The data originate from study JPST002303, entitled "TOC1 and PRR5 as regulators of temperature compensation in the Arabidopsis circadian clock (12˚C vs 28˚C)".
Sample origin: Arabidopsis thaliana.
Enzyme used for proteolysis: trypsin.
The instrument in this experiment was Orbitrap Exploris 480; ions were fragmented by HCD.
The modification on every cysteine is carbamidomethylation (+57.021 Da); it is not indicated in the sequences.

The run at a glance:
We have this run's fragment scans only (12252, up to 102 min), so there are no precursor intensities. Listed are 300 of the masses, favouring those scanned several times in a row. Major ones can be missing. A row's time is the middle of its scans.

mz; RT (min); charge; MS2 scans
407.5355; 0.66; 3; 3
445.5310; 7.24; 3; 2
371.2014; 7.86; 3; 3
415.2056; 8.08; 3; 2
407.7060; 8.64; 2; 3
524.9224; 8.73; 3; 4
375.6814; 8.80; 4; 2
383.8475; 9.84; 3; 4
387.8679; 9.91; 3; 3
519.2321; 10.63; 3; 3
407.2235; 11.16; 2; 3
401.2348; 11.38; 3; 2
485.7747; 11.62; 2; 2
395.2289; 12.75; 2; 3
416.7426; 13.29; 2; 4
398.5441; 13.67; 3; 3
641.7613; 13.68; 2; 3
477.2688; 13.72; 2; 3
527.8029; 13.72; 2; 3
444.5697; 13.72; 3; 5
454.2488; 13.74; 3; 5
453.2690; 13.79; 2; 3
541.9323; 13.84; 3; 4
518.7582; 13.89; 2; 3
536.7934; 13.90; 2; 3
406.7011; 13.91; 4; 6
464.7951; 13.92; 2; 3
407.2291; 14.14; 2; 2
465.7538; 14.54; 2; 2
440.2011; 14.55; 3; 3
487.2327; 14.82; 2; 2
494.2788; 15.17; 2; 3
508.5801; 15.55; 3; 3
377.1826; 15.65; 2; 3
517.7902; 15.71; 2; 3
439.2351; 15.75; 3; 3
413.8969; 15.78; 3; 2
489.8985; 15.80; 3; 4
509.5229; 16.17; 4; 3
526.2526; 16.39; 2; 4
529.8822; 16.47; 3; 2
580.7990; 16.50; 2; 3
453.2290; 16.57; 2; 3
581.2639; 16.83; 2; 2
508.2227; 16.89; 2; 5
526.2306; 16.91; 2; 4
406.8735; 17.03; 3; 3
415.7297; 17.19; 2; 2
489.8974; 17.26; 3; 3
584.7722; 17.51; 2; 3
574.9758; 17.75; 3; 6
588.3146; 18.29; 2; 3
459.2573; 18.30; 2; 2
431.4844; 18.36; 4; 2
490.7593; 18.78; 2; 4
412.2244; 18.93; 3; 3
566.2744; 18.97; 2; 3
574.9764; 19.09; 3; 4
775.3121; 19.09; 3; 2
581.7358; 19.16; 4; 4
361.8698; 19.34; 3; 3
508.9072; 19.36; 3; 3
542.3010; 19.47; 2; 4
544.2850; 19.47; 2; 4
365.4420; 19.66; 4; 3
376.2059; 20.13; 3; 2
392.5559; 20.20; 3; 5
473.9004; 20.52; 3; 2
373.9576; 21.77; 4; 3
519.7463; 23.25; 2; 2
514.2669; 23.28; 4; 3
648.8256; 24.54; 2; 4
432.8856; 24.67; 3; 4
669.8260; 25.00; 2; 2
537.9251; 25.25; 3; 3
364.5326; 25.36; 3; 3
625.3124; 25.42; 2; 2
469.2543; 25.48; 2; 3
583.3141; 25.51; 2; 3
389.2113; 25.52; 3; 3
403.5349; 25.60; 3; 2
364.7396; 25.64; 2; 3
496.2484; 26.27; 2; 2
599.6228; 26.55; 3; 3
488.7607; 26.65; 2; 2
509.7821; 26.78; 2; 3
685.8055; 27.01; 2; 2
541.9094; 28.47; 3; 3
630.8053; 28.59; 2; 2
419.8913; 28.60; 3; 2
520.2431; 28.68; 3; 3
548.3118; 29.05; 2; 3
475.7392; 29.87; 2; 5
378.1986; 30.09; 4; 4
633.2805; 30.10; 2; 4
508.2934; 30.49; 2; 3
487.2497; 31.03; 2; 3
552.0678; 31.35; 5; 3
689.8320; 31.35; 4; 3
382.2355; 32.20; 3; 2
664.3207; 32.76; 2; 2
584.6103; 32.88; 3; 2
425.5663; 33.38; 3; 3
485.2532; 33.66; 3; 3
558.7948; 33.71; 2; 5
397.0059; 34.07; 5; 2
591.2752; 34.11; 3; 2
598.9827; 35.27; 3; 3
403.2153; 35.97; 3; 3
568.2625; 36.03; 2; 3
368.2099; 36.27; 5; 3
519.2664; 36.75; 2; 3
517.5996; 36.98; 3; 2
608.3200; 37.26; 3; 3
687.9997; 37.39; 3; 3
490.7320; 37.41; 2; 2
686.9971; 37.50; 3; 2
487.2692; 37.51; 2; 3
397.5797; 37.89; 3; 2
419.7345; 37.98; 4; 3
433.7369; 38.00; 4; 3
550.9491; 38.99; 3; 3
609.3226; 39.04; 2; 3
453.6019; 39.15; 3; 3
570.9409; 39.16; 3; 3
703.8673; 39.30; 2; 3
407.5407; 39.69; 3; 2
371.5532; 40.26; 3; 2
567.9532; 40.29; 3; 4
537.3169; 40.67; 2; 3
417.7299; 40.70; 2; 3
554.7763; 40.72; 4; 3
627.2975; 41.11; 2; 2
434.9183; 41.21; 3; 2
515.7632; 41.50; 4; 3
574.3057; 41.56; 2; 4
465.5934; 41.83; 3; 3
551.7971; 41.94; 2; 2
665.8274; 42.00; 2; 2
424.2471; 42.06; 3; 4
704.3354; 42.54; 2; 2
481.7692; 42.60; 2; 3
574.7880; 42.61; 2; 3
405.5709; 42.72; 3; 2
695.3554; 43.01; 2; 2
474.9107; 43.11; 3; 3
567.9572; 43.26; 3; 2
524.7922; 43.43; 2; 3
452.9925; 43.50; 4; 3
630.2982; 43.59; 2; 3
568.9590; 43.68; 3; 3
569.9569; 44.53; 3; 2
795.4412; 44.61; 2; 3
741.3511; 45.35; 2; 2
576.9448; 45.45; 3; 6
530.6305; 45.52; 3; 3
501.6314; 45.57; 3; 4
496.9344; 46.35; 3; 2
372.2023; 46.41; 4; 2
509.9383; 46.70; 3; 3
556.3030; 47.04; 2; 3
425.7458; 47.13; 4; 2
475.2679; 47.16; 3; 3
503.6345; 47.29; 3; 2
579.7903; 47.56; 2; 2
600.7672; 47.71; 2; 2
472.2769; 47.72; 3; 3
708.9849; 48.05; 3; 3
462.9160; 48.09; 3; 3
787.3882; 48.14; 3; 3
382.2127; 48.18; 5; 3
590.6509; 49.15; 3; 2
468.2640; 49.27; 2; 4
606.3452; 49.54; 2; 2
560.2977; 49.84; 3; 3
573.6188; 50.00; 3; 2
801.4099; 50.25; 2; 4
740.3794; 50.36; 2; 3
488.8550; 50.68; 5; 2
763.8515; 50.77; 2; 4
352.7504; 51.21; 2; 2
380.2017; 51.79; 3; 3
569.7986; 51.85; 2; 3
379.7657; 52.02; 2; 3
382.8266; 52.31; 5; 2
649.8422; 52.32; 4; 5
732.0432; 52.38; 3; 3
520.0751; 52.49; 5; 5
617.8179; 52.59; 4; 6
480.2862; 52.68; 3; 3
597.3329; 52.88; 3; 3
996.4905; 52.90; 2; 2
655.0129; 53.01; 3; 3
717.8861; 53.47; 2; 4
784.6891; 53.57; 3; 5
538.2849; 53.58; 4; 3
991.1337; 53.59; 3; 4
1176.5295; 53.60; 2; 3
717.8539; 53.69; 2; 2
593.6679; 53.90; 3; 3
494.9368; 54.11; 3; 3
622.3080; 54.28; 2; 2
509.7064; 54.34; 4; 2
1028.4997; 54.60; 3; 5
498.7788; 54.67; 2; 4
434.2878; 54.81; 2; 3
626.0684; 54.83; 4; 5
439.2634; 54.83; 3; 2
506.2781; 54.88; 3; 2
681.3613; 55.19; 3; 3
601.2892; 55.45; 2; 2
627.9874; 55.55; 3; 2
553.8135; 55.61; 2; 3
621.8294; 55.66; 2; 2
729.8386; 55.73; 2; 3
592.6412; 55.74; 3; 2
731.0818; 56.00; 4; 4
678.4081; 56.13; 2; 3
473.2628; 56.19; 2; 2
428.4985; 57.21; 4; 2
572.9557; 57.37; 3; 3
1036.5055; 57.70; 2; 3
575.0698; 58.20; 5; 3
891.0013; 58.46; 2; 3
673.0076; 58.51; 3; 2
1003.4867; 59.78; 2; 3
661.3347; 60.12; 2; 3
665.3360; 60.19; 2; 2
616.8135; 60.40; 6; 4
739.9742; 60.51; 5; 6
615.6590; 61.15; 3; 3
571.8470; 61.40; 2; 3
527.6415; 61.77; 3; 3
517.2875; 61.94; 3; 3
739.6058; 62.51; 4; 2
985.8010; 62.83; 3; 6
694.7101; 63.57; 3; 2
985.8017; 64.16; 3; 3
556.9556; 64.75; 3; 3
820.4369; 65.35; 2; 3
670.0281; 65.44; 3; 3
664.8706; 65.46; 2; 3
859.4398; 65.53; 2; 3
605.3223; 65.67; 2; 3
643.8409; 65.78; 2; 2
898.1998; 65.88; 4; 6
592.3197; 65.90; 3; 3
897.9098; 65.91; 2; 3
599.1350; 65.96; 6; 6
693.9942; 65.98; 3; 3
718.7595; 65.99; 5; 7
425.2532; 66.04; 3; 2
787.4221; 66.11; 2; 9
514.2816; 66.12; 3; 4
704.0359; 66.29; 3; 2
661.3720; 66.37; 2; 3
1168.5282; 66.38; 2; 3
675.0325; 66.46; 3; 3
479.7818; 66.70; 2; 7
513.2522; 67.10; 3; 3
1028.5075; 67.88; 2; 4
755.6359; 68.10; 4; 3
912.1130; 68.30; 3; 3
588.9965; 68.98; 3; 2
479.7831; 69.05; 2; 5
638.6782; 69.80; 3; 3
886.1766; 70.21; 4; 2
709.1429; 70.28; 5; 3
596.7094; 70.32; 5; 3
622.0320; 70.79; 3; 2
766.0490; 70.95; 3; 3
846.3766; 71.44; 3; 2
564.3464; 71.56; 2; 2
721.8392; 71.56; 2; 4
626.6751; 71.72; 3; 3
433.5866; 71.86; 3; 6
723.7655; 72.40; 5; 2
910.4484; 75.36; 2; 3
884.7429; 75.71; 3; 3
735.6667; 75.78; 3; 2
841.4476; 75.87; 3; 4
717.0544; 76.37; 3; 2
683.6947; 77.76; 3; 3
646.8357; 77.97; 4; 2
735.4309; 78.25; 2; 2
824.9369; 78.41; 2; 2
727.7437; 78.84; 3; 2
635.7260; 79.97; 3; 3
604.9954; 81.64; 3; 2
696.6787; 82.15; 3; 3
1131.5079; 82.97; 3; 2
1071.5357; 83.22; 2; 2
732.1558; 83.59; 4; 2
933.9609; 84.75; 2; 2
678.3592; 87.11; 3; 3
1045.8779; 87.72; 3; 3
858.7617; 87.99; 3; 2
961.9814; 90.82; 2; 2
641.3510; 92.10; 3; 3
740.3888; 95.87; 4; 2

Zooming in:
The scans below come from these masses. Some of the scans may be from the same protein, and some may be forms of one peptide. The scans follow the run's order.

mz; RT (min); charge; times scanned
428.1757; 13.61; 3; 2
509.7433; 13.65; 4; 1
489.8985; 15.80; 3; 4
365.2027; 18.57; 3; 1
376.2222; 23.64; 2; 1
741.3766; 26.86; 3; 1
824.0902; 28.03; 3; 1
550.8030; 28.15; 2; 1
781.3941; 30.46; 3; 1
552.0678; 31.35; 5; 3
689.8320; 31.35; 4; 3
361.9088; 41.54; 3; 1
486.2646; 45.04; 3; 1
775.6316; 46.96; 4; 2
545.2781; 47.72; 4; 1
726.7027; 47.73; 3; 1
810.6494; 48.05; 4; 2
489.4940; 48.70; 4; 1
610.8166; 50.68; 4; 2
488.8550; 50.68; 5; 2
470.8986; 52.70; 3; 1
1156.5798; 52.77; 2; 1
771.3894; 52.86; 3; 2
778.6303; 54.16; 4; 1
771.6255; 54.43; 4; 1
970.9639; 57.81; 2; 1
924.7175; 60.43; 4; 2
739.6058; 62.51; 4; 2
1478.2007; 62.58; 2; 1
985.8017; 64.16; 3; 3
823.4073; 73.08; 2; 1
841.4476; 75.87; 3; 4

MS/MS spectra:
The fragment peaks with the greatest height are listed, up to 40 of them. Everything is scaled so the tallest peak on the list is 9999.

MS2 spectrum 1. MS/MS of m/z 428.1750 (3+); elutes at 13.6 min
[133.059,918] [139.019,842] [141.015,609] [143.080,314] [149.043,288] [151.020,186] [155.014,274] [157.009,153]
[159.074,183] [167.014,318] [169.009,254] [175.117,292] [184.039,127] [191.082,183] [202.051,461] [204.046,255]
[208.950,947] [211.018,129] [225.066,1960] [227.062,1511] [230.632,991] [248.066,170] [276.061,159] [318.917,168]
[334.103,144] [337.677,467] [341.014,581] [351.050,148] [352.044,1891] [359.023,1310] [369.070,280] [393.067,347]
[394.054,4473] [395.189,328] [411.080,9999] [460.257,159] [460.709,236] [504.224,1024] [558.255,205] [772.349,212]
Call: DCSMDVDERR
Chance of being right: 90%
Source protein: Two-component response regulator-like APRR5 (APRR5, Q6LA42)
Assignments: 175.117 = y1 | 230.632 = y3²⁺ | 248.066 = a2 | 276.061 = b2 | 337.677 = y5²⁺ | 395.189 = y6²⁺ | 460.257 = y3 | 460.709 = y7²⁺ | 504.224 = y8²⁺ | 558.255 = y4-NH3 | 772.349 = y6-NH3

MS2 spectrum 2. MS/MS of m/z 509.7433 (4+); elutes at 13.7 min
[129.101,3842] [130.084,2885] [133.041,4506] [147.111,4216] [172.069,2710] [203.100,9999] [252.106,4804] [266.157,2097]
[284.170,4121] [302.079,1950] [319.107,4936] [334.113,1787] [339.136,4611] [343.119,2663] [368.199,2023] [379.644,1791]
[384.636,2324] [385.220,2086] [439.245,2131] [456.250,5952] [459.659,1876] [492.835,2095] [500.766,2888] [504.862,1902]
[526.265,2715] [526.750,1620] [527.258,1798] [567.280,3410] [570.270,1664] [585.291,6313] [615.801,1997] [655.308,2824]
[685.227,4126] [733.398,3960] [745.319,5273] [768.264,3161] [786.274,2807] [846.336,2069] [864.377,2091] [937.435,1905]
Call: RPNASENQSSGDRPSLHPS
Chance of being right: 90%
Source protein: Two-component response regulator-like APRR5 (APRR5, Q6LA42)
Assignments: 203.100 = y2 | 368.199 = b3 | 526.265 = b5 | 526.750 = y10²⁺ | 570.270 = y11²⁺ | 655.308 = b6

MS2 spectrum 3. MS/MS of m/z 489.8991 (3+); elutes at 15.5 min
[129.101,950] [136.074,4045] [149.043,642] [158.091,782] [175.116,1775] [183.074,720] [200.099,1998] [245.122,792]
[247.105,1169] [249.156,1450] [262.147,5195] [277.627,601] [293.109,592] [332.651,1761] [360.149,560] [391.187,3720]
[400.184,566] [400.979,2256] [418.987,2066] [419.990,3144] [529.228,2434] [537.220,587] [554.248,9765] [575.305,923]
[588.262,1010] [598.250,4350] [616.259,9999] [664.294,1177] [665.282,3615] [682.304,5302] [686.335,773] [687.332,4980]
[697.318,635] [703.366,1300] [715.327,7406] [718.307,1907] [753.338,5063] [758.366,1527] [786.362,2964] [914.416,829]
Call: NREESVAQYESR
Chance of being right: 99%
Source protein: Two-component response regulator-like APRR5 (APRR5, Q6LA42)
Assignments: 136.074 = immonium Y | 158.091 = y1-NH3 | 175.116 = y1 | 200.099 = int AQ | 245.122 = y2-NH3 | 262.147 = y2 | 277.627 = y4²⁺ | 293.109 = int YE | 332.651 = y5-H2O²⁺ | 391.187 = y3 | 400.184 = b3 | 529.228 = b4 | 537.220 = y4-NH3 | 554.248 = y4 | 588.262 = a5 | 598.250 = b5-H2O | 616.259 = b5 | 664.294 = y5-H2O | 665.282 = y5-NH3 | 682.304 = y5 | 687.332 = a6 | 697.318 = b6-H2O | 715.327 = b6 | 753.338 = y6 | 758.366 = a7 | 786.362 = b7 | 914.416 = b8

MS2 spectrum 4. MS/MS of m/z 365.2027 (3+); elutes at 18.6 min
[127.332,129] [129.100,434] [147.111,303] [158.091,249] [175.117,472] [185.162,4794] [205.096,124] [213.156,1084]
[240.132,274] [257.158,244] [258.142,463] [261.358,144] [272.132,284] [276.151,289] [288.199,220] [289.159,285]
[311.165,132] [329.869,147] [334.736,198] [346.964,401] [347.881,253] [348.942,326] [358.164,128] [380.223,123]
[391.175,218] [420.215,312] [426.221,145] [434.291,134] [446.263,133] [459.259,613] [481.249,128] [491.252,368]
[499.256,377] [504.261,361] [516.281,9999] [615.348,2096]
Call: KQYAVLDEK
Chance of being right: 90%
Source protein: Reticulon-like protein B1 (RTNLB1, Q9SUR3) (or a close relative)
Assignments: 129.100 = y1-H2O | 147.111 = y1 | 240.132 = b2-NH3 | 257.158 = b2 | 258.142 = y2-H2O | 276.151 = y2 | 391.175 = y3 | 420.215 = b3 | 491.252 = b4 | 504.261 = y4

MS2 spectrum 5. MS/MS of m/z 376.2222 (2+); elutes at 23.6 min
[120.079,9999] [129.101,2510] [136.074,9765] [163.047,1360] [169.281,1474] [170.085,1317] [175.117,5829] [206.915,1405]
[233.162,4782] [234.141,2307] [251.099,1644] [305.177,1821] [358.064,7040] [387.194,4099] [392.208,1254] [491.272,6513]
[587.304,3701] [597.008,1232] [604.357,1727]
Call: FIVSASK
Chance of being right: 65%
Other contenders: FLVSASK (confidence 15%)
The I/L forms fit the peaks equally well.
Source protein: Paired amphipathic helix protein Sin3-like 5 (SNL5, Q9XIE1), if the peptide is right
Assignments (best match): 120.079 = immonium F | 129.101 = y1-H2O | 233.162 = a2 | 234.141 = y2 | 305.177 = y3 | 392.208 = y4 | 604.357 = y6

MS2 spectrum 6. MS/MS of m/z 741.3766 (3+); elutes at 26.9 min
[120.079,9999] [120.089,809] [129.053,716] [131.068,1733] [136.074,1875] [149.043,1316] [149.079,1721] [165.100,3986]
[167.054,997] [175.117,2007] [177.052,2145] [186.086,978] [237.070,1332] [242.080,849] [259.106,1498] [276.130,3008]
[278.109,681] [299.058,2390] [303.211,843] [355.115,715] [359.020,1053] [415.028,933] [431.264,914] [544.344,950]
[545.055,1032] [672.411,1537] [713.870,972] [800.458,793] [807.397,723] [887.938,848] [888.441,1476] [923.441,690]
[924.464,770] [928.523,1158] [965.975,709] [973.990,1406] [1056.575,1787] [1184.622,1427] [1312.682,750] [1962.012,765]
Call: FQTAYNANQQQQQQLQKR
Chance of being right: 99%
Source protein: hypothetical protein (AT9943_LOCUS5587, A0A7G2E669)
Assignments: 120.079 = immonium F | 136.074 = immonium Y | 175.117 = y1 | 186.086 = int NA | 259.106 = b2-NH3 | 276.130 = b2 | 278.109 = int YN | 303.211 = y2 | 431.264 = y3 | 544.344 = y4 | 672.411 = y5 | 713.870 = y11²⁺ | 800.458 = y6 | 887.938 = y14²⁺ | 888.441 = y14²⁺ 13C | 923.441 = y15²⁺ | 928.523 = y7 | 973.990 = y16²⁺ | 1056.575 = y8 | 1184.622 = y9 | 1312.682 = y10

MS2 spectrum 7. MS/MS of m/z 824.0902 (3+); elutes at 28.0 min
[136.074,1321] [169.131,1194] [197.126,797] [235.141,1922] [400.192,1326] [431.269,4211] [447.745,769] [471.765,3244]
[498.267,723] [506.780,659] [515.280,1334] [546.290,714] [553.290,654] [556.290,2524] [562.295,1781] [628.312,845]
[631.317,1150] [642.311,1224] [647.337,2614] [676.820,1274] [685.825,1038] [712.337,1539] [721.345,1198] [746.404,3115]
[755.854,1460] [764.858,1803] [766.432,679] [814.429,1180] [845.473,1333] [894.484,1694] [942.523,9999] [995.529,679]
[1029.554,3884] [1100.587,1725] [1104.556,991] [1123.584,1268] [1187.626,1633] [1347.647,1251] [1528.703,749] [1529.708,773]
Call: YVHRPLQTQCSASPVVTDQRK
Chance of being right: 99%
Source protein: Two-component response regulator-like APRR5 (APRR5, Q6LA42)
Assignments: 136.074 = immonium Y | 169.131 = int PV-CO | 197.126 = int PV | 235.141 = a2 | 400.192 = b3 | 431.269 = y3 | 447.745 = b7²⁺ | 471.765 = y8²⁺ | 498.267 = b8²⁺ | 515.280 = y9²⁺ | 546.290 = y4 | 553.290 = b9-H2O²⁺ | 556.290 = b4 | 562.295 = b9²⁺ | 642.311 = b10²⁺ | 647.337 = y5 | 676.820 = b11-H2O²⁺ | 685.825 = b11²⁺ | 712.337 = b12-H2O²⁺ | 721.345 = b12²⁺ | 746.404 = y6 | 755.854 = b13-H2O²⁺ | 764.858 = b13²⁺ | 766.432 = b6 | 845.473 = y7 | 894.484 = b7 | 942.523 = y8 | 995.529 = b8 | 1029.554 = y9 | 1100.587 = y10 | 1104.556 = y19²⁺ | 1123.584 = b9 | 1187.626 = y11 | 1347.647 = y12 | 1528.703 = b13 | 1529.708 = b13 13C

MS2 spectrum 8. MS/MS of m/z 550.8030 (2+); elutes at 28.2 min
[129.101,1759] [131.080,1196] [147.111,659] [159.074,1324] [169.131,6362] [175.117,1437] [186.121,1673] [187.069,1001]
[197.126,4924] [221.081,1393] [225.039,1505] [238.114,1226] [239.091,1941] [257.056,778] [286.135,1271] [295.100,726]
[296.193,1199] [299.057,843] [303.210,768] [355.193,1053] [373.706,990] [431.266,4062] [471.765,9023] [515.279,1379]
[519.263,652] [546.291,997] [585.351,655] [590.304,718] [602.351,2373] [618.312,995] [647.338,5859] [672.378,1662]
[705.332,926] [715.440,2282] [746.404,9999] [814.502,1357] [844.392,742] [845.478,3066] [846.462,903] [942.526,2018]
Compared with scan 7, this peptide measures about 1369.66 Da lighter. Shared peaks include that scan's y3, y4, y5, y6, y7, y8, y8²⁺ and y9²⁺.
Call: ASPVVTDQRK
Chance of being right: 99%
Source protein: Two-component response regulator-like APRR5 (APRR5, Q6LA42)
Assignments: 129.101 = y1-H2O | 131.080 = a2 | 147.111 = y1 | 159.074 = b2 | 169.131 = int PV-CO | 197.126 = int PV | 238.114 = b3-H2O | 296.193 = int PVV | 303.210 = y2 | 355.193 = b4 | 373.706 = y6²⁺ | 431.266 = y3 | 471.765 = y8²⁺ | 515.279 = y9²⁺ | 546.291 = y4 | 647.338 = y5 | 746.404 = y6 | 845.478 = y7 | 942.526 = y8

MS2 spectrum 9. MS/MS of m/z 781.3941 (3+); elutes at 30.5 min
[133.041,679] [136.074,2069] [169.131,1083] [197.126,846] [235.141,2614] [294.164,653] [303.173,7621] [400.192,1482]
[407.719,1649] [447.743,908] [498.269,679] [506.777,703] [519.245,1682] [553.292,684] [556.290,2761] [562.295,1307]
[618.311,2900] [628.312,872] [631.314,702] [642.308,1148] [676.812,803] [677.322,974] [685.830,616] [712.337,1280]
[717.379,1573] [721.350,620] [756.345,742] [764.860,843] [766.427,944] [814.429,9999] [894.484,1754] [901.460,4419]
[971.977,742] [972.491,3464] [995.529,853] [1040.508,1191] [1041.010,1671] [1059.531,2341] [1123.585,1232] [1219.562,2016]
Compared with scan 7, this peptide measures about 128.09 Da lighter. Recurring here: scan 7's b8, b8²⁺, b9, b9²⁺, b10²⁺, b11²⁺, b12²⁺ and b13²⁺. Shifted by that mass: that scan's y3 to 303.173 (y2 here), y5 to 519.245 (y4 here), y6 to 618.311 (y5 here), y7 to 717.379 (y6 here), y8 to 814.429 (y7 here).
Call: YVHRPLQTQCSASPVVTDQR
Chance of being right: 99%
Source protein: Two-component response regulator-like APRR5 (APRR5, Q6LA42)
Assignments: 133.041 = immonium C(cam) | 136.074 = immonium Y | 169.131 = int PV-CO | 197.126 = int PV | 235.141 = a2 | 294.164 = int HR | 303.173 = y2 | 400.192 = b3 | 407.719 = y7²⁺ | 447.743 = b7²⁺ | 498.269 = b8²⁺ | 519.245 = y4 | 553.292 = b9-H2O²⁺ | 556.290 = b4 | 562.295 = b9²⁺ | 618.311 = y5 | 642.308 = b10²⁺ | 676.812 = b11-H2O²⁺ | 685.830 = b11²⁺ | 712.337 = b12-H2O²⁺ | 717.379 = y6 | 721.350 = b12²⁺ | 756.345 = b13-NH3²⁺ | 764.860 = b13²⁺ | 766.427 = b6 | 814.429 = y7 | 894.484 = b7 | 901.460 = y8 | 971.977 = y17²⁺ | 972.491 = y9 | 995.529 = b8 | 1040.508 = y18²⁺ | 1041.010 = y18²⁺ 13C | 1059.531 = y10 | 1123.585 = b9 | 1219.562 = y11

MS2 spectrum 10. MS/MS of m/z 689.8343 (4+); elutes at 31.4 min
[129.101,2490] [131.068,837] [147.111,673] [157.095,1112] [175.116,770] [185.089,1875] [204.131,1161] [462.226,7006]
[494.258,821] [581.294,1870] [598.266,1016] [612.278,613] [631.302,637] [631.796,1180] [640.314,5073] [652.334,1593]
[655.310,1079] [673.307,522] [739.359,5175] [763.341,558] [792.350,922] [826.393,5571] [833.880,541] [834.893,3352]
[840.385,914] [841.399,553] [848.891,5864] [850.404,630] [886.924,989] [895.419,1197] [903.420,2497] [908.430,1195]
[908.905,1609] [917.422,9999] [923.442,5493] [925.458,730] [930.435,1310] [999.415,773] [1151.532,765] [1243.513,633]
Against scan 2, the neutral mass is about 720.36 Da heavier. The peaks in common include scan 2's b6. Moved by the same mass, divided by the ion's charge: scan 2's y10²⁺ to 886.924 (y17²⁺ here), y11²⁺ to 930.435 (y18²⁺ here).
Call: RPNASENQSSGDRPSLHPSSASAFTR
Chance of being right: 90%
Source protein: Two-component response regulator-like APRR5 (APRR5, Q6LA42)
Assignments: 157.095 = int PS-CO | 175.116 = y1 | 185.089 = int PS | 462.226 = y9²⁺ | 494.258 = y4 | 581.294 = y5 | 652.334 = y6 | 655.310 = b6 | 673.307 = b19³⁺ | 739.359 = y7 | 792.350 = b15²⁺ | 826.393 = y8 | 834.893 = y16-NH3²⁺ | 840.385 = b16-NH3²⁺ | 848.891 = b16²⁺ | 886.924 = y17²⁺ | 908.905 = b17-NH3²⁺ | 917.422 = b17²⁺ | 923.442 = y9 | 930.435 = y18²⁺ | 1243.513 = b12

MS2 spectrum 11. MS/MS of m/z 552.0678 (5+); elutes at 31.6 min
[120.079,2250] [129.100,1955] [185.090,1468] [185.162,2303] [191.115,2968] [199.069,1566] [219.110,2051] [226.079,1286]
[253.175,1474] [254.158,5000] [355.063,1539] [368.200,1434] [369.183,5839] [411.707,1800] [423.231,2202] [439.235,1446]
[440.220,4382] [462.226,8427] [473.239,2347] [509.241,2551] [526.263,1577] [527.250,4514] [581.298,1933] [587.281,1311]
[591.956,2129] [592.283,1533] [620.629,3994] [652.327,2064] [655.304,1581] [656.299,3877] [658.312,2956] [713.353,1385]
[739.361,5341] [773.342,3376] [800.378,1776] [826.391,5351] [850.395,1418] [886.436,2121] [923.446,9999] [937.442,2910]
The same neutral mass as scan 10, at another charge and at about the same time. Shared peaks include scan 10's b6, y5, y6, y7, y8, y9 and y9²⁺.
Call: RPNASENQSSGDRPSLHPSSASAFTR
Chance of being right: 90%
Source protein: Two-component response regulator-like APRR5 (APRR5, Q6LA42)
Assignments: 120.079 = immonium F | 185.090 = int PS | 191.115 = int AF-CO | 219.110 = int AF | 254.158 = b2 | 368.200 = b3 | 369.183 = int DRP | 423.231 = y3 | 439.235 = b4 | 462.226 = y9²⁺ | 509.241 = b5-NH3 | 526.263 = b5 | 581.298 = y5 | 620.629 = y18³⁺ | 652.327 = y6 | 655.304 = b6 | 739.361 = y7 | 773.342 = y22³⁺ | 826.391 = y8 | 923.446 = y9

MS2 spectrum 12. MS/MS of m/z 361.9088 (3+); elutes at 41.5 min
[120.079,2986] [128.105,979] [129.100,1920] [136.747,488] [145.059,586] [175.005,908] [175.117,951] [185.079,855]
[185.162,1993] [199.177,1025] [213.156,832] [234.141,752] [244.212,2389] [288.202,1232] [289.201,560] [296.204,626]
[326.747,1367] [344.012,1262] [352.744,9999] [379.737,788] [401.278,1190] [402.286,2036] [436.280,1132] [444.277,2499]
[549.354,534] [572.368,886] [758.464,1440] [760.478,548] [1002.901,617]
Call: VLLSVKPLSK
Chance of being right: 99%
Source protein: Paired amphipathic helix protein Sin3-like 2 (SNL2, Q9LFQ3)
Assignments: 129.100 = y1-H2O | 185.162 = a2 | 213.156 = b2 | 234.141 = y2 | 379.737 = y7²⁺ | 436.280 = y8²⁺ | 444.277 = y4 | 572.368 = y5 | 758.464 = y7

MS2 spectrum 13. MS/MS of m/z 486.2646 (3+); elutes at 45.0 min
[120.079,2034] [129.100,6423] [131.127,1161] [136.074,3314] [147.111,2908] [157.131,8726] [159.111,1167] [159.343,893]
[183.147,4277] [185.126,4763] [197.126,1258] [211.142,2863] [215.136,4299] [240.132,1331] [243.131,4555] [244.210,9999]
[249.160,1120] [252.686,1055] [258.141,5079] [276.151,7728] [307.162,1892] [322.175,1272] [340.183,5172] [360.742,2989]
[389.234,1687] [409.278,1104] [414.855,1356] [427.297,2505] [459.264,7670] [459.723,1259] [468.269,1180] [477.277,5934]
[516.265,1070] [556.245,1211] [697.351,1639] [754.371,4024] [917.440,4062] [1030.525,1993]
Call: LALELYGPHTSQK
Chance of being right: 99%
Source protein: hypothetical protein (AT9943_LOCUS5587, A0A7G2E669)
Assignments: 129.100 = y1-H2O | 136.074 = immonium Y | 147.111 = y1 | 157.131 = a2 | 185.126 = b2 | 258.141 = y2-NH3 | 340.183 = y6-H2O²⁺ | 697.351 = y6 | 754.371 = y7 | 917.440 = y8 | 1030.525 = y9

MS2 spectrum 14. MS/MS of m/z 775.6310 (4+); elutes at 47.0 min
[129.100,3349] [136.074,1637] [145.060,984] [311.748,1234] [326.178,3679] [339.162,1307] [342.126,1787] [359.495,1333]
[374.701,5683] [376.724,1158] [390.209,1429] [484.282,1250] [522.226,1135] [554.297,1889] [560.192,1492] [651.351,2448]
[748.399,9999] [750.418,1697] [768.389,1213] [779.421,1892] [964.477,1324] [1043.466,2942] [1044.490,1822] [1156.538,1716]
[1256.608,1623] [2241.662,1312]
Call: KNVAASQDDNIVLM(+15.99)NQYNTSEPPPNAPR
Chance of being right: 90%
Source protein: Two-component response regulator-like APRR5 (APRR5, Q6LA42)
Assignments: 136.074 = immonium Y | 326.178 = y6²⁺ | 374.701 = y7²⁺ | 484.282 = b5 | 522.226 = b10²⁺ | 554.297 = y5 | 651.351 = y6 | 748.399 = y7 | 964.477 = y9 | 1043.466 = b10 | 1156.538 = b11

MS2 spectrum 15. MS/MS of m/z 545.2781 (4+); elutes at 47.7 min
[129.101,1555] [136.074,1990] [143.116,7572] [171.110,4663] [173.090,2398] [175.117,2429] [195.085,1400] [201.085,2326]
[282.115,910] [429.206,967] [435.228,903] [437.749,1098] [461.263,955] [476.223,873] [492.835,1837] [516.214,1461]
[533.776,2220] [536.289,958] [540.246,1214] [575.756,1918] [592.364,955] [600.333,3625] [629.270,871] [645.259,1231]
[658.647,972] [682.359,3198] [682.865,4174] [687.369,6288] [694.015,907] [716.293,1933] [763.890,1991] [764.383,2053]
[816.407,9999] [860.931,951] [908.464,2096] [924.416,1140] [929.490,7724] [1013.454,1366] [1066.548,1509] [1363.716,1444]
Call: VAEASGHYPSLHLESPTQVR
Chance of being right: 90%
Source protein: Probable pterin-4-alpha-carbinolamine dehydratase, chloroplastic (ATP1, Q9LU63)
Assignments: 136.074 = immonium Y | 143.116 = a2 | 171.110 = b2 | 173.090 = int AE-CO | 175.117 = y1 | 195.085 = int GH | 201.085 = int AE | 282.115 = int SGH | 435.228 = int PSLH | 533.776 = y9²⁺ | 600.333 = y5 | 682.359 = y12²⁺ | 682.865 = y12²⁺ 13C | 687.369 = y6 | 763.890 = y13²⁺ | 816.407 = y7 | 860.931 = y15²⁺ | 929.490 = y8 | 1066.548 = y9 | 1363.716 = y12

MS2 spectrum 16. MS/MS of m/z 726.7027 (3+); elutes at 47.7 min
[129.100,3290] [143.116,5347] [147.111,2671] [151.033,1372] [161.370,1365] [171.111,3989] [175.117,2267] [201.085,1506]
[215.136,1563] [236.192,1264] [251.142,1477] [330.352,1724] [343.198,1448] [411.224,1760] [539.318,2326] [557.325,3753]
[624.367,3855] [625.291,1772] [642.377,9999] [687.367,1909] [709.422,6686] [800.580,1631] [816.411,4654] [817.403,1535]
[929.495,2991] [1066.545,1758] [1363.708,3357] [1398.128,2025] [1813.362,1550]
Same neutral mass as scan 15, at another charge and at about the same time. Shared peaks include that scan's b2, y1, y6, y7, y8, y9 and y12.
Call: VAEASGHYPSLHLESPTQVR
Chance of being right: 90%
Source protein: Probable pterin-4-alpha-carbinolamine dehydratase, chloroplastic (ATP1, Q9LU63)
Assignments: 143.116 = a2 | 171.111 = b2 | 175.117 = y1 | 625.291 = b12²⁺ | 687.367 = y6 | 816.411 = y7 | 929.495 = y8 | 1066.545 = y9 | 1363.708 = y12

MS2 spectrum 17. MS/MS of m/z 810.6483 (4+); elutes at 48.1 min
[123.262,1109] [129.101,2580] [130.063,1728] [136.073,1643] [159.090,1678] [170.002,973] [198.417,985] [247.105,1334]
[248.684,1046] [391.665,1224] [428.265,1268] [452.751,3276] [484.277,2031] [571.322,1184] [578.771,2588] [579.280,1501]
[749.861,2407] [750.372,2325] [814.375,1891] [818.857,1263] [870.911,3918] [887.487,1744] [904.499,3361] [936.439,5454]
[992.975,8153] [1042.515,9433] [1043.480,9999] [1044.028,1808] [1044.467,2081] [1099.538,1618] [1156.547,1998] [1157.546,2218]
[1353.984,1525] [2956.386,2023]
Compared with scan 14, the neutral mass is about 140.07 Da heavier. The peaks in common include that scan's b5, b10 and b11.
Call: KNVAASQDDNIVLMNQYNTSEPPPNAPRR
Chance of being right: 90%
Source protein: Two-component response regulator-like APRR5 (APRR5, Q6LA42)
Assignments: 136.073 = immonium Y | 428.265 = y3 | 452.751 = y8²⁺ | 484.277 = b5 | 571.322 = b6 | 578.771 = b11²⁺ | 749.861 = y13²⁺ | 750.372 = b14²⁺ | 870.911 = y15²⁺ | 887.487 = y8-NH3 | 904.499 = y8 | 936.439 = y16²⁺ | 992.975 = y17²⁺ | 1042.515 = y18²⁺ | 1043.480 = b10 | 1156.547 = b11 | 1157.546 = b11 13C

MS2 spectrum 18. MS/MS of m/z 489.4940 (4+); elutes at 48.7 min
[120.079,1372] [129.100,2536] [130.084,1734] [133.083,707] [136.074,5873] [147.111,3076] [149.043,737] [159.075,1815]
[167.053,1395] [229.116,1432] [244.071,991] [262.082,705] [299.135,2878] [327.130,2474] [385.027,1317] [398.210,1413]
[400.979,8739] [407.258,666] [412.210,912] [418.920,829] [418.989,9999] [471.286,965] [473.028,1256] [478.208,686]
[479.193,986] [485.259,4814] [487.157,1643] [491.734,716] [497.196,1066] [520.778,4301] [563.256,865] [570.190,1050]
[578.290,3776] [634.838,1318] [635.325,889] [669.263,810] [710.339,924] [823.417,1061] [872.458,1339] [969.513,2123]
Call: YYCTVIDAPGHRDFIK
Chance of being right: 99%
Source protein: Elongation factor 1-alpha 1 (A1, P0DH99)
Assignments: 120.079 = immonium F | 129.100 = y1-H2O | 130.084 = y1-NH3 | 136.074 = immonium Y | 147.111 = y1 | 229.116 = int ID | 244.071 = int CT-H2O | 262.082 = int CT | 299.135 = a2 | 327.130 = b2 | 407.258 = y3 | 485.259 = y8²⁺ | 487.157 = b3 | 520.778 = y9²⁺ | 563.256 = int PGHRD | 570.190 = b4-H2O | 578.290 = y10²⁺ | 634.838 = y11²⁺ | 669.263 = b5-H2O | 872.458 = y7 | 969.513 = y8

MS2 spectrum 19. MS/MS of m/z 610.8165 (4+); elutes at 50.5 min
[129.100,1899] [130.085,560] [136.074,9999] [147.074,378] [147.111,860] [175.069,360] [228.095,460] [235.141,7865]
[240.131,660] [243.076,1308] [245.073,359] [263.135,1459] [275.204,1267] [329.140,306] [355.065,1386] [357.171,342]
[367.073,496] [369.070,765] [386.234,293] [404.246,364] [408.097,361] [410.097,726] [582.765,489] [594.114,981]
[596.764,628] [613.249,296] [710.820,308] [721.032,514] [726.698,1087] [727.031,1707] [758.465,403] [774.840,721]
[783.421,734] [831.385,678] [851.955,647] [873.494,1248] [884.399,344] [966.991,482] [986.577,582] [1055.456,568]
Call: YVSSATEHSAIGNHIDQLIEKK
Chance of being right: 90%
Source protein: Two-component response regulator-like APRR5 (APRR5, Q6LA42)
Assignments: 129.100 = y1-H2O | 130.085 = y1-NH3 | 136.074 = immonium Y | 147.074 = int SS-CO | 147.111 = y1 | 175.069 = int SS | 235.141 = a2 | 263.135 = b2 | 275.204 = y2 | 357.171 = int IDQ | 386.234 = y3-H2O | 404.246 = y3 | 726.698 = y20³⁺ | 727.031 = y20³⁺ 13C | 758.465 = y6 | 783.421 = y14²⁺ | 851.955 = y15²⁺ | 873.494 = y7 | 966.991 = y17²⁺ | 986.577 = y8

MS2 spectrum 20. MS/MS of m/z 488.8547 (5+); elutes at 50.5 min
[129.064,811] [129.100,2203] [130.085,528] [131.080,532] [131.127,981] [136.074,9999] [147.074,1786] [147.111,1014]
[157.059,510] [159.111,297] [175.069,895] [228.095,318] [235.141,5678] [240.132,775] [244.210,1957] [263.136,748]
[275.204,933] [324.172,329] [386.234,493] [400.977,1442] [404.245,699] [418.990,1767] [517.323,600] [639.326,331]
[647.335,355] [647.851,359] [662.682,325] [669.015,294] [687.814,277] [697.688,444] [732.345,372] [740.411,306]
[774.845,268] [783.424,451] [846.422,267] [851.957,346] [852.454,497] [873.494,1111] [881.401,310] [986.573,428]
The same neutral mass as scan 19, at another charge and at about the same time. Shared peaks include that scan's b2, y1, y2, y3, y7, y8, y14²⁺ and y15²⁺.
Call: YVSSATEHSAIGNHIDQLIEKK
Chance of being right: 90%
Source protein: Two-component response regulator-like APRR5 (APRR5, Q6LA42)
Assignments: 129.100 = y1-H2O | 130.085 = y1-NH3 | 136.074 = immonium Y | 147.074 = int SS-CO | 147.111 = y1 | 157.059 = int SS-H2O | 175.069 = int SS | 235.141 = a2 | 263.136 = b2 | 275.204 = y2 | 386.234 = y3-H2O | 404.245 = y3 | 517.323 = y4 | 647.851 = y11²⁺ | 697.688 = y19³⁺ | 783.424 = y14²⁺ | 851.957 = y15²⁺ | 852.454 = y15²⁺ 13C | 873.494 = y7 | 986.573 = y8

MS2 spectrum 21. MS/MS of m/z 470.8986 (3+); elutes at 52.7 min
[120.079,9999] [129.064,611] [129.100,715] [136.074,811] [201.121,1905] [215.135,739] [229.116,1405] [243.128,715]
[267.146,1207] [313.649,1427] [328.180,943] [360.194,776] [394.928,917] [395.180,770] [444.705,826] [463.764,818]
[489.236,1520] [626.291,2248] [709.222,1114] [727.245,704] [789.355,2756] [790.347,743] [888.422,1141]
Call: FFDIVYHENAR
Chance of being right: 99%
Source protein: Paired amphipathic helix protein Sin3-like 5 (SNL5, Q9XIE1)
Assignments: 120.079 = immonium F | 136.074 = immonium Y | 201.121 = int DI-CO | 229.116 = int DI | 267.146 = a2 | 313.649 = y5²⁺ | 328.180 = int DIV | 360.194 = y3 | 395.180 = y6²⁺ | 489.236 = y4 | 626.291 = y5 | 789.355 = y6 | 888.422 = y7

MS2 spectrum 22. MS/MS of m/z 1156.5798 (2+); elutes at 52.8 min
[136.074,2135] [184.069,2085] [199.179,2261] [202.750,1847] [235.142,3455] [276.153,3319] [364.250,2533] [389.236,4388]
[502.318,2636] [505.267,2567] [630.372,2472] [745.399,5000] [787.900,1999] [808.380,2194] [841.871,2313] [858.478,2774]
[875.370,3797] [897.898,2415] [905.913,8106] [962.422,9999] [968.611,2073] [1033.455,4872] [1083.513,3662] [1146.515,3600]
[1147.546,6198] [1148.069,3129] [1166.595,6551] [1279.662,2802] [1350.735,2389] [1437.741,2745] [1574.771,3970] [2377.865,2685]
Relative to scan 19, this peptide measures about 128.09 Da lighter. Moved by the same mass, divided by the ion's charge: scan 19's y3 to 276.153 (y2 here), y6 to 630.372 (y5 here), y7 to 745.399 (y6 here), y8 to 858.478 (y7 here), y15²⁺ to 787.900 (y14²⁺ here).
Call: YVSSATEHSAIGNHIDQLIEK
Chance of being right: 99%
Source protein: Two-component response regulator-like APRR5 (APRR5, Q6LA42)
Assignments: 136.074 = immonium Y | 235.142 = a2 | 276.153 = y2 | 389.236 = y3 | 502.318 = y4 | 630.372 = y5 | 745.399 = y6 | 787.900 = y14²⁺ | 841.871 = b16²⁺ | 858.478 = y7 | 875.370 = b8 | 905.913 = b17²⁺ | 962.422 = b9 | 1033.455 = b10 | 1083.513 = b20²⁺ | 1146.515 = b11 | 1147.546 = prec-H2O²⁺ | 1148.069 = prec-NH3²⁺ | 1166.595 = y10 | 1279.662 = y11 | 1350.735 = y12 | 1437.741 = y13

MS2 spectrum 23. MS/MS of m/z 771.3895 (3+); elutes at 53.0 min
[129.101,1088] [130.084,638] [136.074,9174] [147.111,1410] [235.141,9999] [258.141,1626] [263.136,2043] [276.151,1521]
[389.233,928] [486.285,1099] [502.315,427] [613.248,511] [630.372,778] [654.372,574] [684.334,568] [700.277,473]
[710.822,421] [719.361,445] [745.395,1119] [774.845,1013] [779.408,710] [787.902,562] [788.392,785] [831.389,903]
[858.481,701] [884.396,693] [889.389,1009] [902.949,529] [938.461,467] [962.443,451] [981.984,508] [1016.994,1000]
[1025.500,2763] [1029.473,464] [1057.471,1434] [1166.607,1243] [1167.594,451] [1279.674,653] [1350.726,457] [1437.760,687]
Same neutral mass as scan 22, at another charge and at about the same time. Recurring here: that scan's y5, y6, y7, y10, y11, y12, y13 and y14²⁺.
Call: YVSSATEHSAIGNHIDQLIEK
Chance of being right: 99%
Source protein: Two-component response regulator-like APRR5 (APRR5, Q6LA42)
Assignments: 129.101 = y1-H2O | 130.084 = y1-NH3 | 136.074 = immonium Y | 147.111 = y1 | 235.141 = a2 | 258.141 = y2-H2O | 263.136 = b2 | 276.151 = y2 | 389.233 = y3 | 502.315 = y4 | 630.372 = y5 | 745.395 = y6 | 787.902 = y14²⁺ | 858.481 = y7 | 902.949 = y16²⁺ | 938.461 = y17²⁺ | 962.443 = b18²⁺ | 981.984 = y18²⁺ | 1016.994 = y19-NH3²⁺ | 1025.500 = y19²⁺ | 1166.607 = y10 | 1279.674 = y11 | 1350.726 = y12 | 1437.760 = y13

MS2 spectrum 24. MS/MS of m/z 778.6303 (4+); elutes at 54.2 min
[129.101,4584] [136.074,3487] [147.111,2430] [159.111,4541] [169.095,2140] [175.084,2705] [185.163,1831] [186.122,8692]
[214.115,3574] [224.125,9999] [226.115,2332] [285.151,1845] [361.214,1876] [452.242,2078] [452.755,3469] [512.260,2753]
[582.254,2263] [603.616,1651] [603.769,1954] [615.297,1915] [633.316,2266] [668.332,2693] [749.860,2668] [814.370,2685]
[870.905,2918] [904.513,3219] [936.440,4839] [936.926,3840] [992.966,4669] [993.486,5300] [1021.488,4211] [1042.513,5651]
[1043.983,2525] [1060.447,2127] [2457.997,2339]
Against scan 17, this peptide measures about 128.07 Da lighter. Recurring here: scan 17's y8, y8²⁺, y13²⁺, y15²⁺, y16²⁺, y17²⁺ and y18²⁺.
Call: NVAASQDDNIVLMNQYNTSEPPPNAPRR
Chance of being right: 90%
Source protein: Two-component response regulator-like APRR5 (APRR5, Q6LA42)
Assignments: 136.074 = immonium Y | 186.122 = a2 | 214.115 = b2 | 285.151 = b3 | 452.755 = y8²⁺ | 668.332 = y12²⁺ | 749.860 = y13²⁺ | 870.905 = y15²⁺ | 904.513 = y8 | 936.440 = y16²⁺ | 992.966 = y17²⁺ | 1042.513 = y18²⁺

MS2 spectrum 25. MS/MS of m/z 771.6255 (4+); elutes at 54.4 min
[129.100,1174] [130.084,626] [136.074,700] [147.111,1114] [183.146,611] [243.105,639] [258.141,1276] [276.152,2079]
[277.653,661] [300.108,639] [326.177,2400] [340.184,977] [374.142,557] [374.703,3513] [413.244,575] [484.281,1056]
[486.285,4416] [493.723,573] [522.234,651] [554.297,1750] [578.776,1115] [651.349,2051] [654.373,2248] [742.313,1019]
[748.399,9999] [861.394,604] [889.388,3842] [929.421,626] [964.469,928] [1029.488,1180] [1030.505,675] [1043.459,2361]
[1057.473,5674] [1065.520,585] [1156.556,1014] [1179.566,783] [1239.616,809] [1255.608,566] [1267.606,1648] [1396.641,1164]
Against scan 14, this peptide measures about 16.02 Da lighter. Shared peaks include that scan's b10²⁺, b11, y5, y6, y6²⁺, y7, y7²⁺ and y9.
Call: KNVAASQDDNIVLMNQYNTSEPPPNAPR
Chance of being right: 90%
Source protein: Two-component response regulator-like APRR5 (APRR5, Q6LA42)
Assignments: 136.074 = immonium Y | 243.105 = int NQ | 277.653 = y5²⁺ | 326.177 = y6²⁺ | 374.142 = int MNQ | 374.703 = y7²⁺ | 413.244 = b4 | 484.281 = b5 | 522.234 = b10²⁺ | 554.297 = y5 | 578.776 = b11²⁺ | 651.349 = y6 | 748.399 = y7 | 929.421 = b9 | 964.469 = y9 | 1043.459 = b10 | 1065.520 = y10 | 1156.556 = b11 | 1179.566 = y11 | 1255.608 = b12

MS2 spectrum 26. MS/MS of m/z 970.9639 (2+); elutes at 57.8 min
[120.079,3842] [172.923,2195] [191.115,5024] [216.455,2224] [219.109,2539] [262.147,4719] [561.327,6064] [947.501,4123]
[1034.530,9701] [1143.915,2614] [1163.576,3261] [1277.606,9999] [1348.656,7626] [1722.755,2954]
Call: AFTSGEANESSDAISLVSR
Chance of being right: 90%
Source protein: Paired amphipathic helix protein Sin3-like 2 (SNL2, Q9LFQ3)
Assignments: 120.079 = immonium F | 191.115 = a2 | 219.109 = b2 | 262.147 = y2 | 561.327 = y5 | 947.501 = y9 | 1034.530 = y10 | 1163.576 = y11 | 1277.606 = y12 | 1348.656 = y13

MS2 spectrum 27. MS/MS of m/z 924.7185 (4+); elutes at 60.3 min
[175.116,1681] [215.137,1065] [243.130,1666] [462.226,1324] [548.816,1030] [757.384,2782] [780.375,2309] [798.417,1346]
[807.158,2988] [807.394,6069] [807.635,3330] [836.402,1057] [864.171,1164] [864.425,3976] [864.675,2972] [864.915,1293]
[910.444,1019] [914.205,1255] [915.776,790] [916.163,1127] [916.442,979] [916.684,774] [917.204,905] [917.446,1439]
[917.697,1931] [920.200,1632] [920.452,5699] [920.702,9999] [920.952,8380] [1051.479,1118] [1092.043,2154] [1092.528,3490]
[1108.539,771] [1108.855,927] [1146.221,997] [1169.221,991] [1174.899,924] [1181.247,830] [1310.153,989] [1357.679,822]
Call: IELDLSLRRPNASENQSSGDRPSLHPSSASAFTR
Chance of being right: 60%
Source protein: Two-component response regulator-like APRR5 (APRR5, Q6LA42), if the peptide is right
Assignments: 175.116 = y1 | 215.137 = a2 | 243.130 = b2 | 462.226 = y9²⁺ | 548.816 = b9²⁺ | 757.384 = y14²⁺ | 780.375 = b21³⁺ | 864.171 = y32⁴⁺ | 864.425 = y32⁴⁺ 13C | 864.675 = y32⁴⁺ 13C2 | 910.444 = b16-NH3²⁺ | 920.200 = prec-H2O⁴⁺ | 920.452 = prec-NH3⁴⁺ | 920.702 = prec-NH3⁴⁺ 13C | 920.952 = prec-NH3⁴⁺ 13C2 | 1051.479 = y20²⁺ | 1310.153 = b24-NH3²⁺ | 1357.679 = y13

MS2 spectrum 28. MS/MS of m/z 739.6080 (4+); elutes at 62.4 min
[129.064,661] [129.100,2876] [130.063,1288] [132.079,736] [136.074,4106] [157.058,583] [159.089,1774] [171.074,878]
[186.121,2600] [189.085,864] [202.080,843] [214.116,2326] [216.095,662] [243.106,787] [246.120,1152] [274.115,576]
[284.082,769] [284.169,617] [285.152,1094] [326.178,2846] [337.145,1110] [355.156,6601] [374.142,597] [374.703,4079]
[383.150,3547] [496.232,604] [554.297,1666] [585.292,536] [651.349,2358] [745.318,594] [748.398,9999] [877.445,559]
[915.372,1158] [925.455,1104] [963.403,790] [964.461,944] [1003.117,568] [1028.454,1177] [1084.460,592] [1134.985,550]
Compared with scan 25, the neutral mass is about 128.07 Da lighter. Recurring here: scan 25's y5, y6, y6²⁺, y7 and y7²⁺. Shifted by that mass: scan 25's b10 to 915.372 (b9 here).
Call: NVAASQDDNIVLMNQYNTSEPPPNAPR
Chance of being right: 90%
Source protein: Two-component response regulator-like APRR5 (APRR5, Q6LA42)
Assignments: 136.074 = immonium Y | 171.074 = int TS-H2O | 186.121 = a2 | 189.085 = int TS | 214.116 = b2 | 216.095 = int SQ | 243.106 = int NQ | 285.152 = b3 | 326.178 = y6²⁺ | 374.142 = int MNQ | 374.703 = y7²⁺ | 554.297 = y5 | 651.349 = y6 | 748.398 = y7 | 877.445 = y8 | 915.372 = b9 | 964.461 = y17²⁺ | 1028.454 = b10

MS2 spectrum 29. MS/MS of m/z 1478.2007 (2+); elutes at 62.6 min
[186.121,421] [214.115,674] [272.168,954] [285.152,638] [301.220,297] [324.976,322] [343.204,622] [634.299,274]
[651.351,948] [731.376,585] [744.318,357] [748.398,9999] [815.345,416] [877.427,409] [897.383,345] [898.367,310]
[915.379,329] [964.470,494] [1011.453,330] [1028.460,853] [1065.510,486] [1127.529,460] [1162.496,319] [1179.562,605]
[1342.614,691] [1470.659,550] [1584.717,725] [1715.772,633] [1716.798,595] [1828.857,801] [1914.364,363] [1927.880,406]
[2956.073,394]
The same neutral mass as scan 28, at another charge and at about the same time. Shared peaks include scan 28's b2, b3, b9, b10, y6, y7 and y8.
Call: NVAASQDDNIVLMNQYNTSEPPPNAPR
Chance of being right: 99%
Source protein: Two-component response regulator-like APRR5 (APRR5, Q6LA42)
Assignments: 186.121 = a2 | 214.115 = b2 | 272.168 = y2 | 285.152 = b3 | 343.204 = y3 | 651.351 = y6 | 731.376 = y7-NH3 | 748.398 = y7 | 877.427 = y8 | 915.379 = b9 | 964.470 = y9 | 1028.460 = b10 | 1065.510 = y10 | 1127.529 = b11 | 1179.562 = y11 | 1342.614 = y12 | 1470.659 = y13 | 1584.717 = y14 | 1715.772 = y15 | 1828.857 = y16 | 1927.880 = y17

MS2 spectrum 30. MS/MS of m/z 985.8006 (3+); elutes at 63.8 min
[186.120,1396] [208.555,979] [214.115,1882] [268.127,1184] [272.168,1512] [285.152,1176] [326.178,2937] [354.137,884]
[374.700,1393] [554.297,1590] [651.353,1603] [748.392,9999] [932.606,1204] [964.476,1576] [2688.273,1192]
Same neutral mass as scan 29, at another charge. Shared peaks include scan 29's b2, b3, y2, y6 and y9.
Call: NVAASQDDNIVLMNQYNTSEPPPNAPR
Chance of being right: 60%
Source protein: Two-component response regulator-like APRR5 (APRR5, Q6LA42), if the peptide is right
Assignments: 186.120 = a2 | 214.115 = b2 | 268.127 = b3-NH3 | 272.168 = y2 | 285.152 = b3 | 326.178 = y6²⁺ | 374.700 = y7²⁺ | 554.297 = y5 | 651.353 = y6 | 964.476 = y9

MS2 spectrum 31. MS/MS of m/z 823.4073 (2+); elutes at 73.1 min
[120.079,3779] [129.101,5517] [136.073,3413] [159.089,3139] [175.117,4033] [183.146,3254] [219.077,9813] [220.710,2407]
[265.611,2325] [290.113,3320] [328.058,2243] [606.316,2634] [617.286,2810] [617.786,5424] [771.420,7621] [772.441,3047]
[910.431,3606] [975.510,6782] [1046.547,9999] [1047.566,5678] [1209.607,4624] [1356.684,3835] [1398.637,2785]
Call: M(+15.99)AAFYAGFPETVAVR
Chance of being right: 90%
Source protein: 3-ketoacyl-CoA thiolase 2, peroxisomal (PED1, Q56WD9)
Assignments: 120.079 = immonium F | 136.073 = immonium Y | 175.117 = y1 | 219.077 = b2 | 290.113 = b3 | 771.420 = y7 | 975.510 = y9 | 1046.547 = y10 | 1209.607 = y11 | 1356.684 = y12

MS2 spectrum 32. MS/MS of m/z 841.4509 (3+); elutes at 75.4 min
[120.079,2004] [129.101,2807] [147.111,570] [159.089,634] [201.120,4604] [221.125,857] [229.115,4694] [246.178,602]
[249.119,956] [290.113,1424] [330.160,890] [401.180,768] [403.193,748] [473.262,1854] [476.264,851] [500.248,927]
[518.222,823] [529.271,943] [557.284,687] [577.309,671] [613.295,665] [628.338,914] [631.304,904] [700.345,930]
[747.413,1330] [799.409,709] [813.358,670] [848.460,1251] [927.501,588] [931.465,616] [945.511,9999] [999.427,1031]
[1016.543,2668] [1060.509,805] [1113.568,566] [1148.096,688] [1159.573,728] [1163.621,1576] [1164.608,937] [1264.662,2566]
Call: VETGMIKPGM(+15.99)VVTFAPTGLTTEVK
Chance of being right: 98%
Source protein: Elongation factor 1-alpha 1 (A1, P0DH99)
Assignments: 120.079 = immonium F | 129.101 = y1-H2O | 147.111 = y1 | 201.120 = a2 | 221.125 = int TF-CO | 229.115 = b2 | 246.178 = y2 | 249.119 = int TF | 290.113 = int TGM | 330.160 = b3 | 401.180 = int PGM(+15.99)V | 403.193 = int TGMI | 473.262 = y9²⁺ | 476.264 = y4 | 500.248 = int PGM(+15.99)VV | 518.222 = b5 | 577.309 = y5 | 613.295 = b6-H2O | 631.304 = b6 | 747.413 = y7 | 848.460 = y8 | 927.501 = y9-H2O | 945.511 = y9 | 1016.543 = y10 | 1060.509 = b10 | 1159.573 = b11 | 1163.621 = y11 | 1264.662 = y12

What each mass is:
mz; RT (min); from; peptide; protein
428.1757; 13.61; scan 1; DCSMDVDERR; APRR5
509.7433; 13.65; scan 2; RPNASENQSSGDRPSLHPS; APRR5
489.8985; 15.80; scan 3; NREESVAQYESR; APRR5
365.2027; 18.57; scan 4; KQYAVLDEK; RTNLB1 (or a close relative)
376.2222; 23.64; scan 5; FIVSASK (uncertain); SNL5, if the peptide is right
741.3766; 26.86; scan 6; FQTAYNANQQQQQQLQKR; hypothetical protein (A0A7G2E669)
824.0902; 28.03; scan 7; YVHRPLQTQCSASPVVTDQRK; APRR5
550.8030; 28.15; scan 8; ASPVVTDQRK; APRR5
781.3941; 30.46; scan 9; YVHRPLQTQCSASPVVTDQR; APRR5
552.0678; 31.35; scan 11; RPNASENQSSGDRPSLHPSSASAFTR; APRR5
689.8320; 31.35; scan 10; RPNASENQSSGDRPSLHPSSASAFTR; APRR5
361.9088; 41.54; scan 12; VLLSVKPLSK; SNL2
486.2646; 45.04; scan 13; LALELYGPHTSQK; hypothetical protein (A0A7G2E669)
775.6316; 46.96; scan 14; KNVAASQDDNIVLM(+15.99)NQYNTSEPPPNAPR; APRR5
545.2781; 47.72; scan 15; VAEASGHYPSLHLESPTQVR; ATP1
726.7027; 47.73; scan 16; VAEASGHYPSLHLESPTQVR; ATP1
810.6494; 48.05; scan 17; KNVAASQDDNIVLMNQYNTSEPPPNAPRR; APRR5
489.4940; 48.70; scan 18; YYCTVIDAPGHRDFIK; A1
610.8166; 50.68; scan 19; YVSSATEHSAIGNHIDQLIEKK; APRR5
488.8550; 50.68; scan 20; YVSSATEHSAIGNHIDQLIEKK; APRR5
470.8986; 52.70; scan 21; FFDIVYHENAR; SNL5
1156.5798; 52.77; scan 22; YVSSATEHSAIGNHIDQLIEK; APRR5
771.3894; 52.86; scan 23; YVSSATEHSAIGNHIDQLIEK; APRR5
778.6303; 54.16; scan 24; NVAASQDDNIVLMNQYNTSEPPPNAPRR; APRR5
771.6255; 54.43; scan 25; KNVAASQDDNIVLMNQYNTSEPPPNAPR; APRR5
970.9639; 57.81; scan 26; AFTSGEANESSDAISLVSR; SNL2
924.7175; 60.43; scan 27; IELDLSLRRPNASENQSSGDRPSLHPSSASAFTR (uncertain); APRR5, if the peptide is right
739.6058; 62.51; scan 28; NVAASQDDNIVLMNQYNTSEPPPNAPR; APRR5
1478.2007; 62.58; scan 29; NVAASQDDNIVLMNQYNTSEPPPNAPR; APRR5
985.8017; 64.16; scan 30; NVAASQDDNIVLMNQYNTSEPPPNAPR (uncertain); APRR5, if the peptide is right
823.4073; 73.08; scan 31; M(+15.99)AAFYAGFPETVAVR; PED1
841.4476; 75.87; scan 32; VETGMIKPGM(+15.99)VVTFAPTGLTTEVK; A1

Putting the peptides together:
- Scans 1, 2, 3, 7, 8, 9, 10, 11, 14, 17, 19, 20, 22, 23, 24, 25, 28 and 29: 13 peptides of Two-component response regulator-like APRR5 (APRR5, Q6LA42). These scans cover residues 280-291, 300-374 and 460-491 of its 558 residues. Scans 27 and 30 may belong here too.
- Scans 6 and 13: 2 peptides of hypothetical protein (AT9943_LOCUS5587, A0A7G2E669). These scans cover residues 308-320 and 377-394 of its 658 residues.
- Scans 12 and 26: 2 peptides of Paired amphipathic helix protein Sin3-like 2 (SNL2, Q9LFQ3). These scans cover residues 759-777 and 1047-1056 of its 1367 residues.
- Scans 18 and 32: 2 peptides of Elongation factor 1-alpha 1 (A1, P0DH99). These scans cover residues 85-100 and 255-278 of its 449 residues.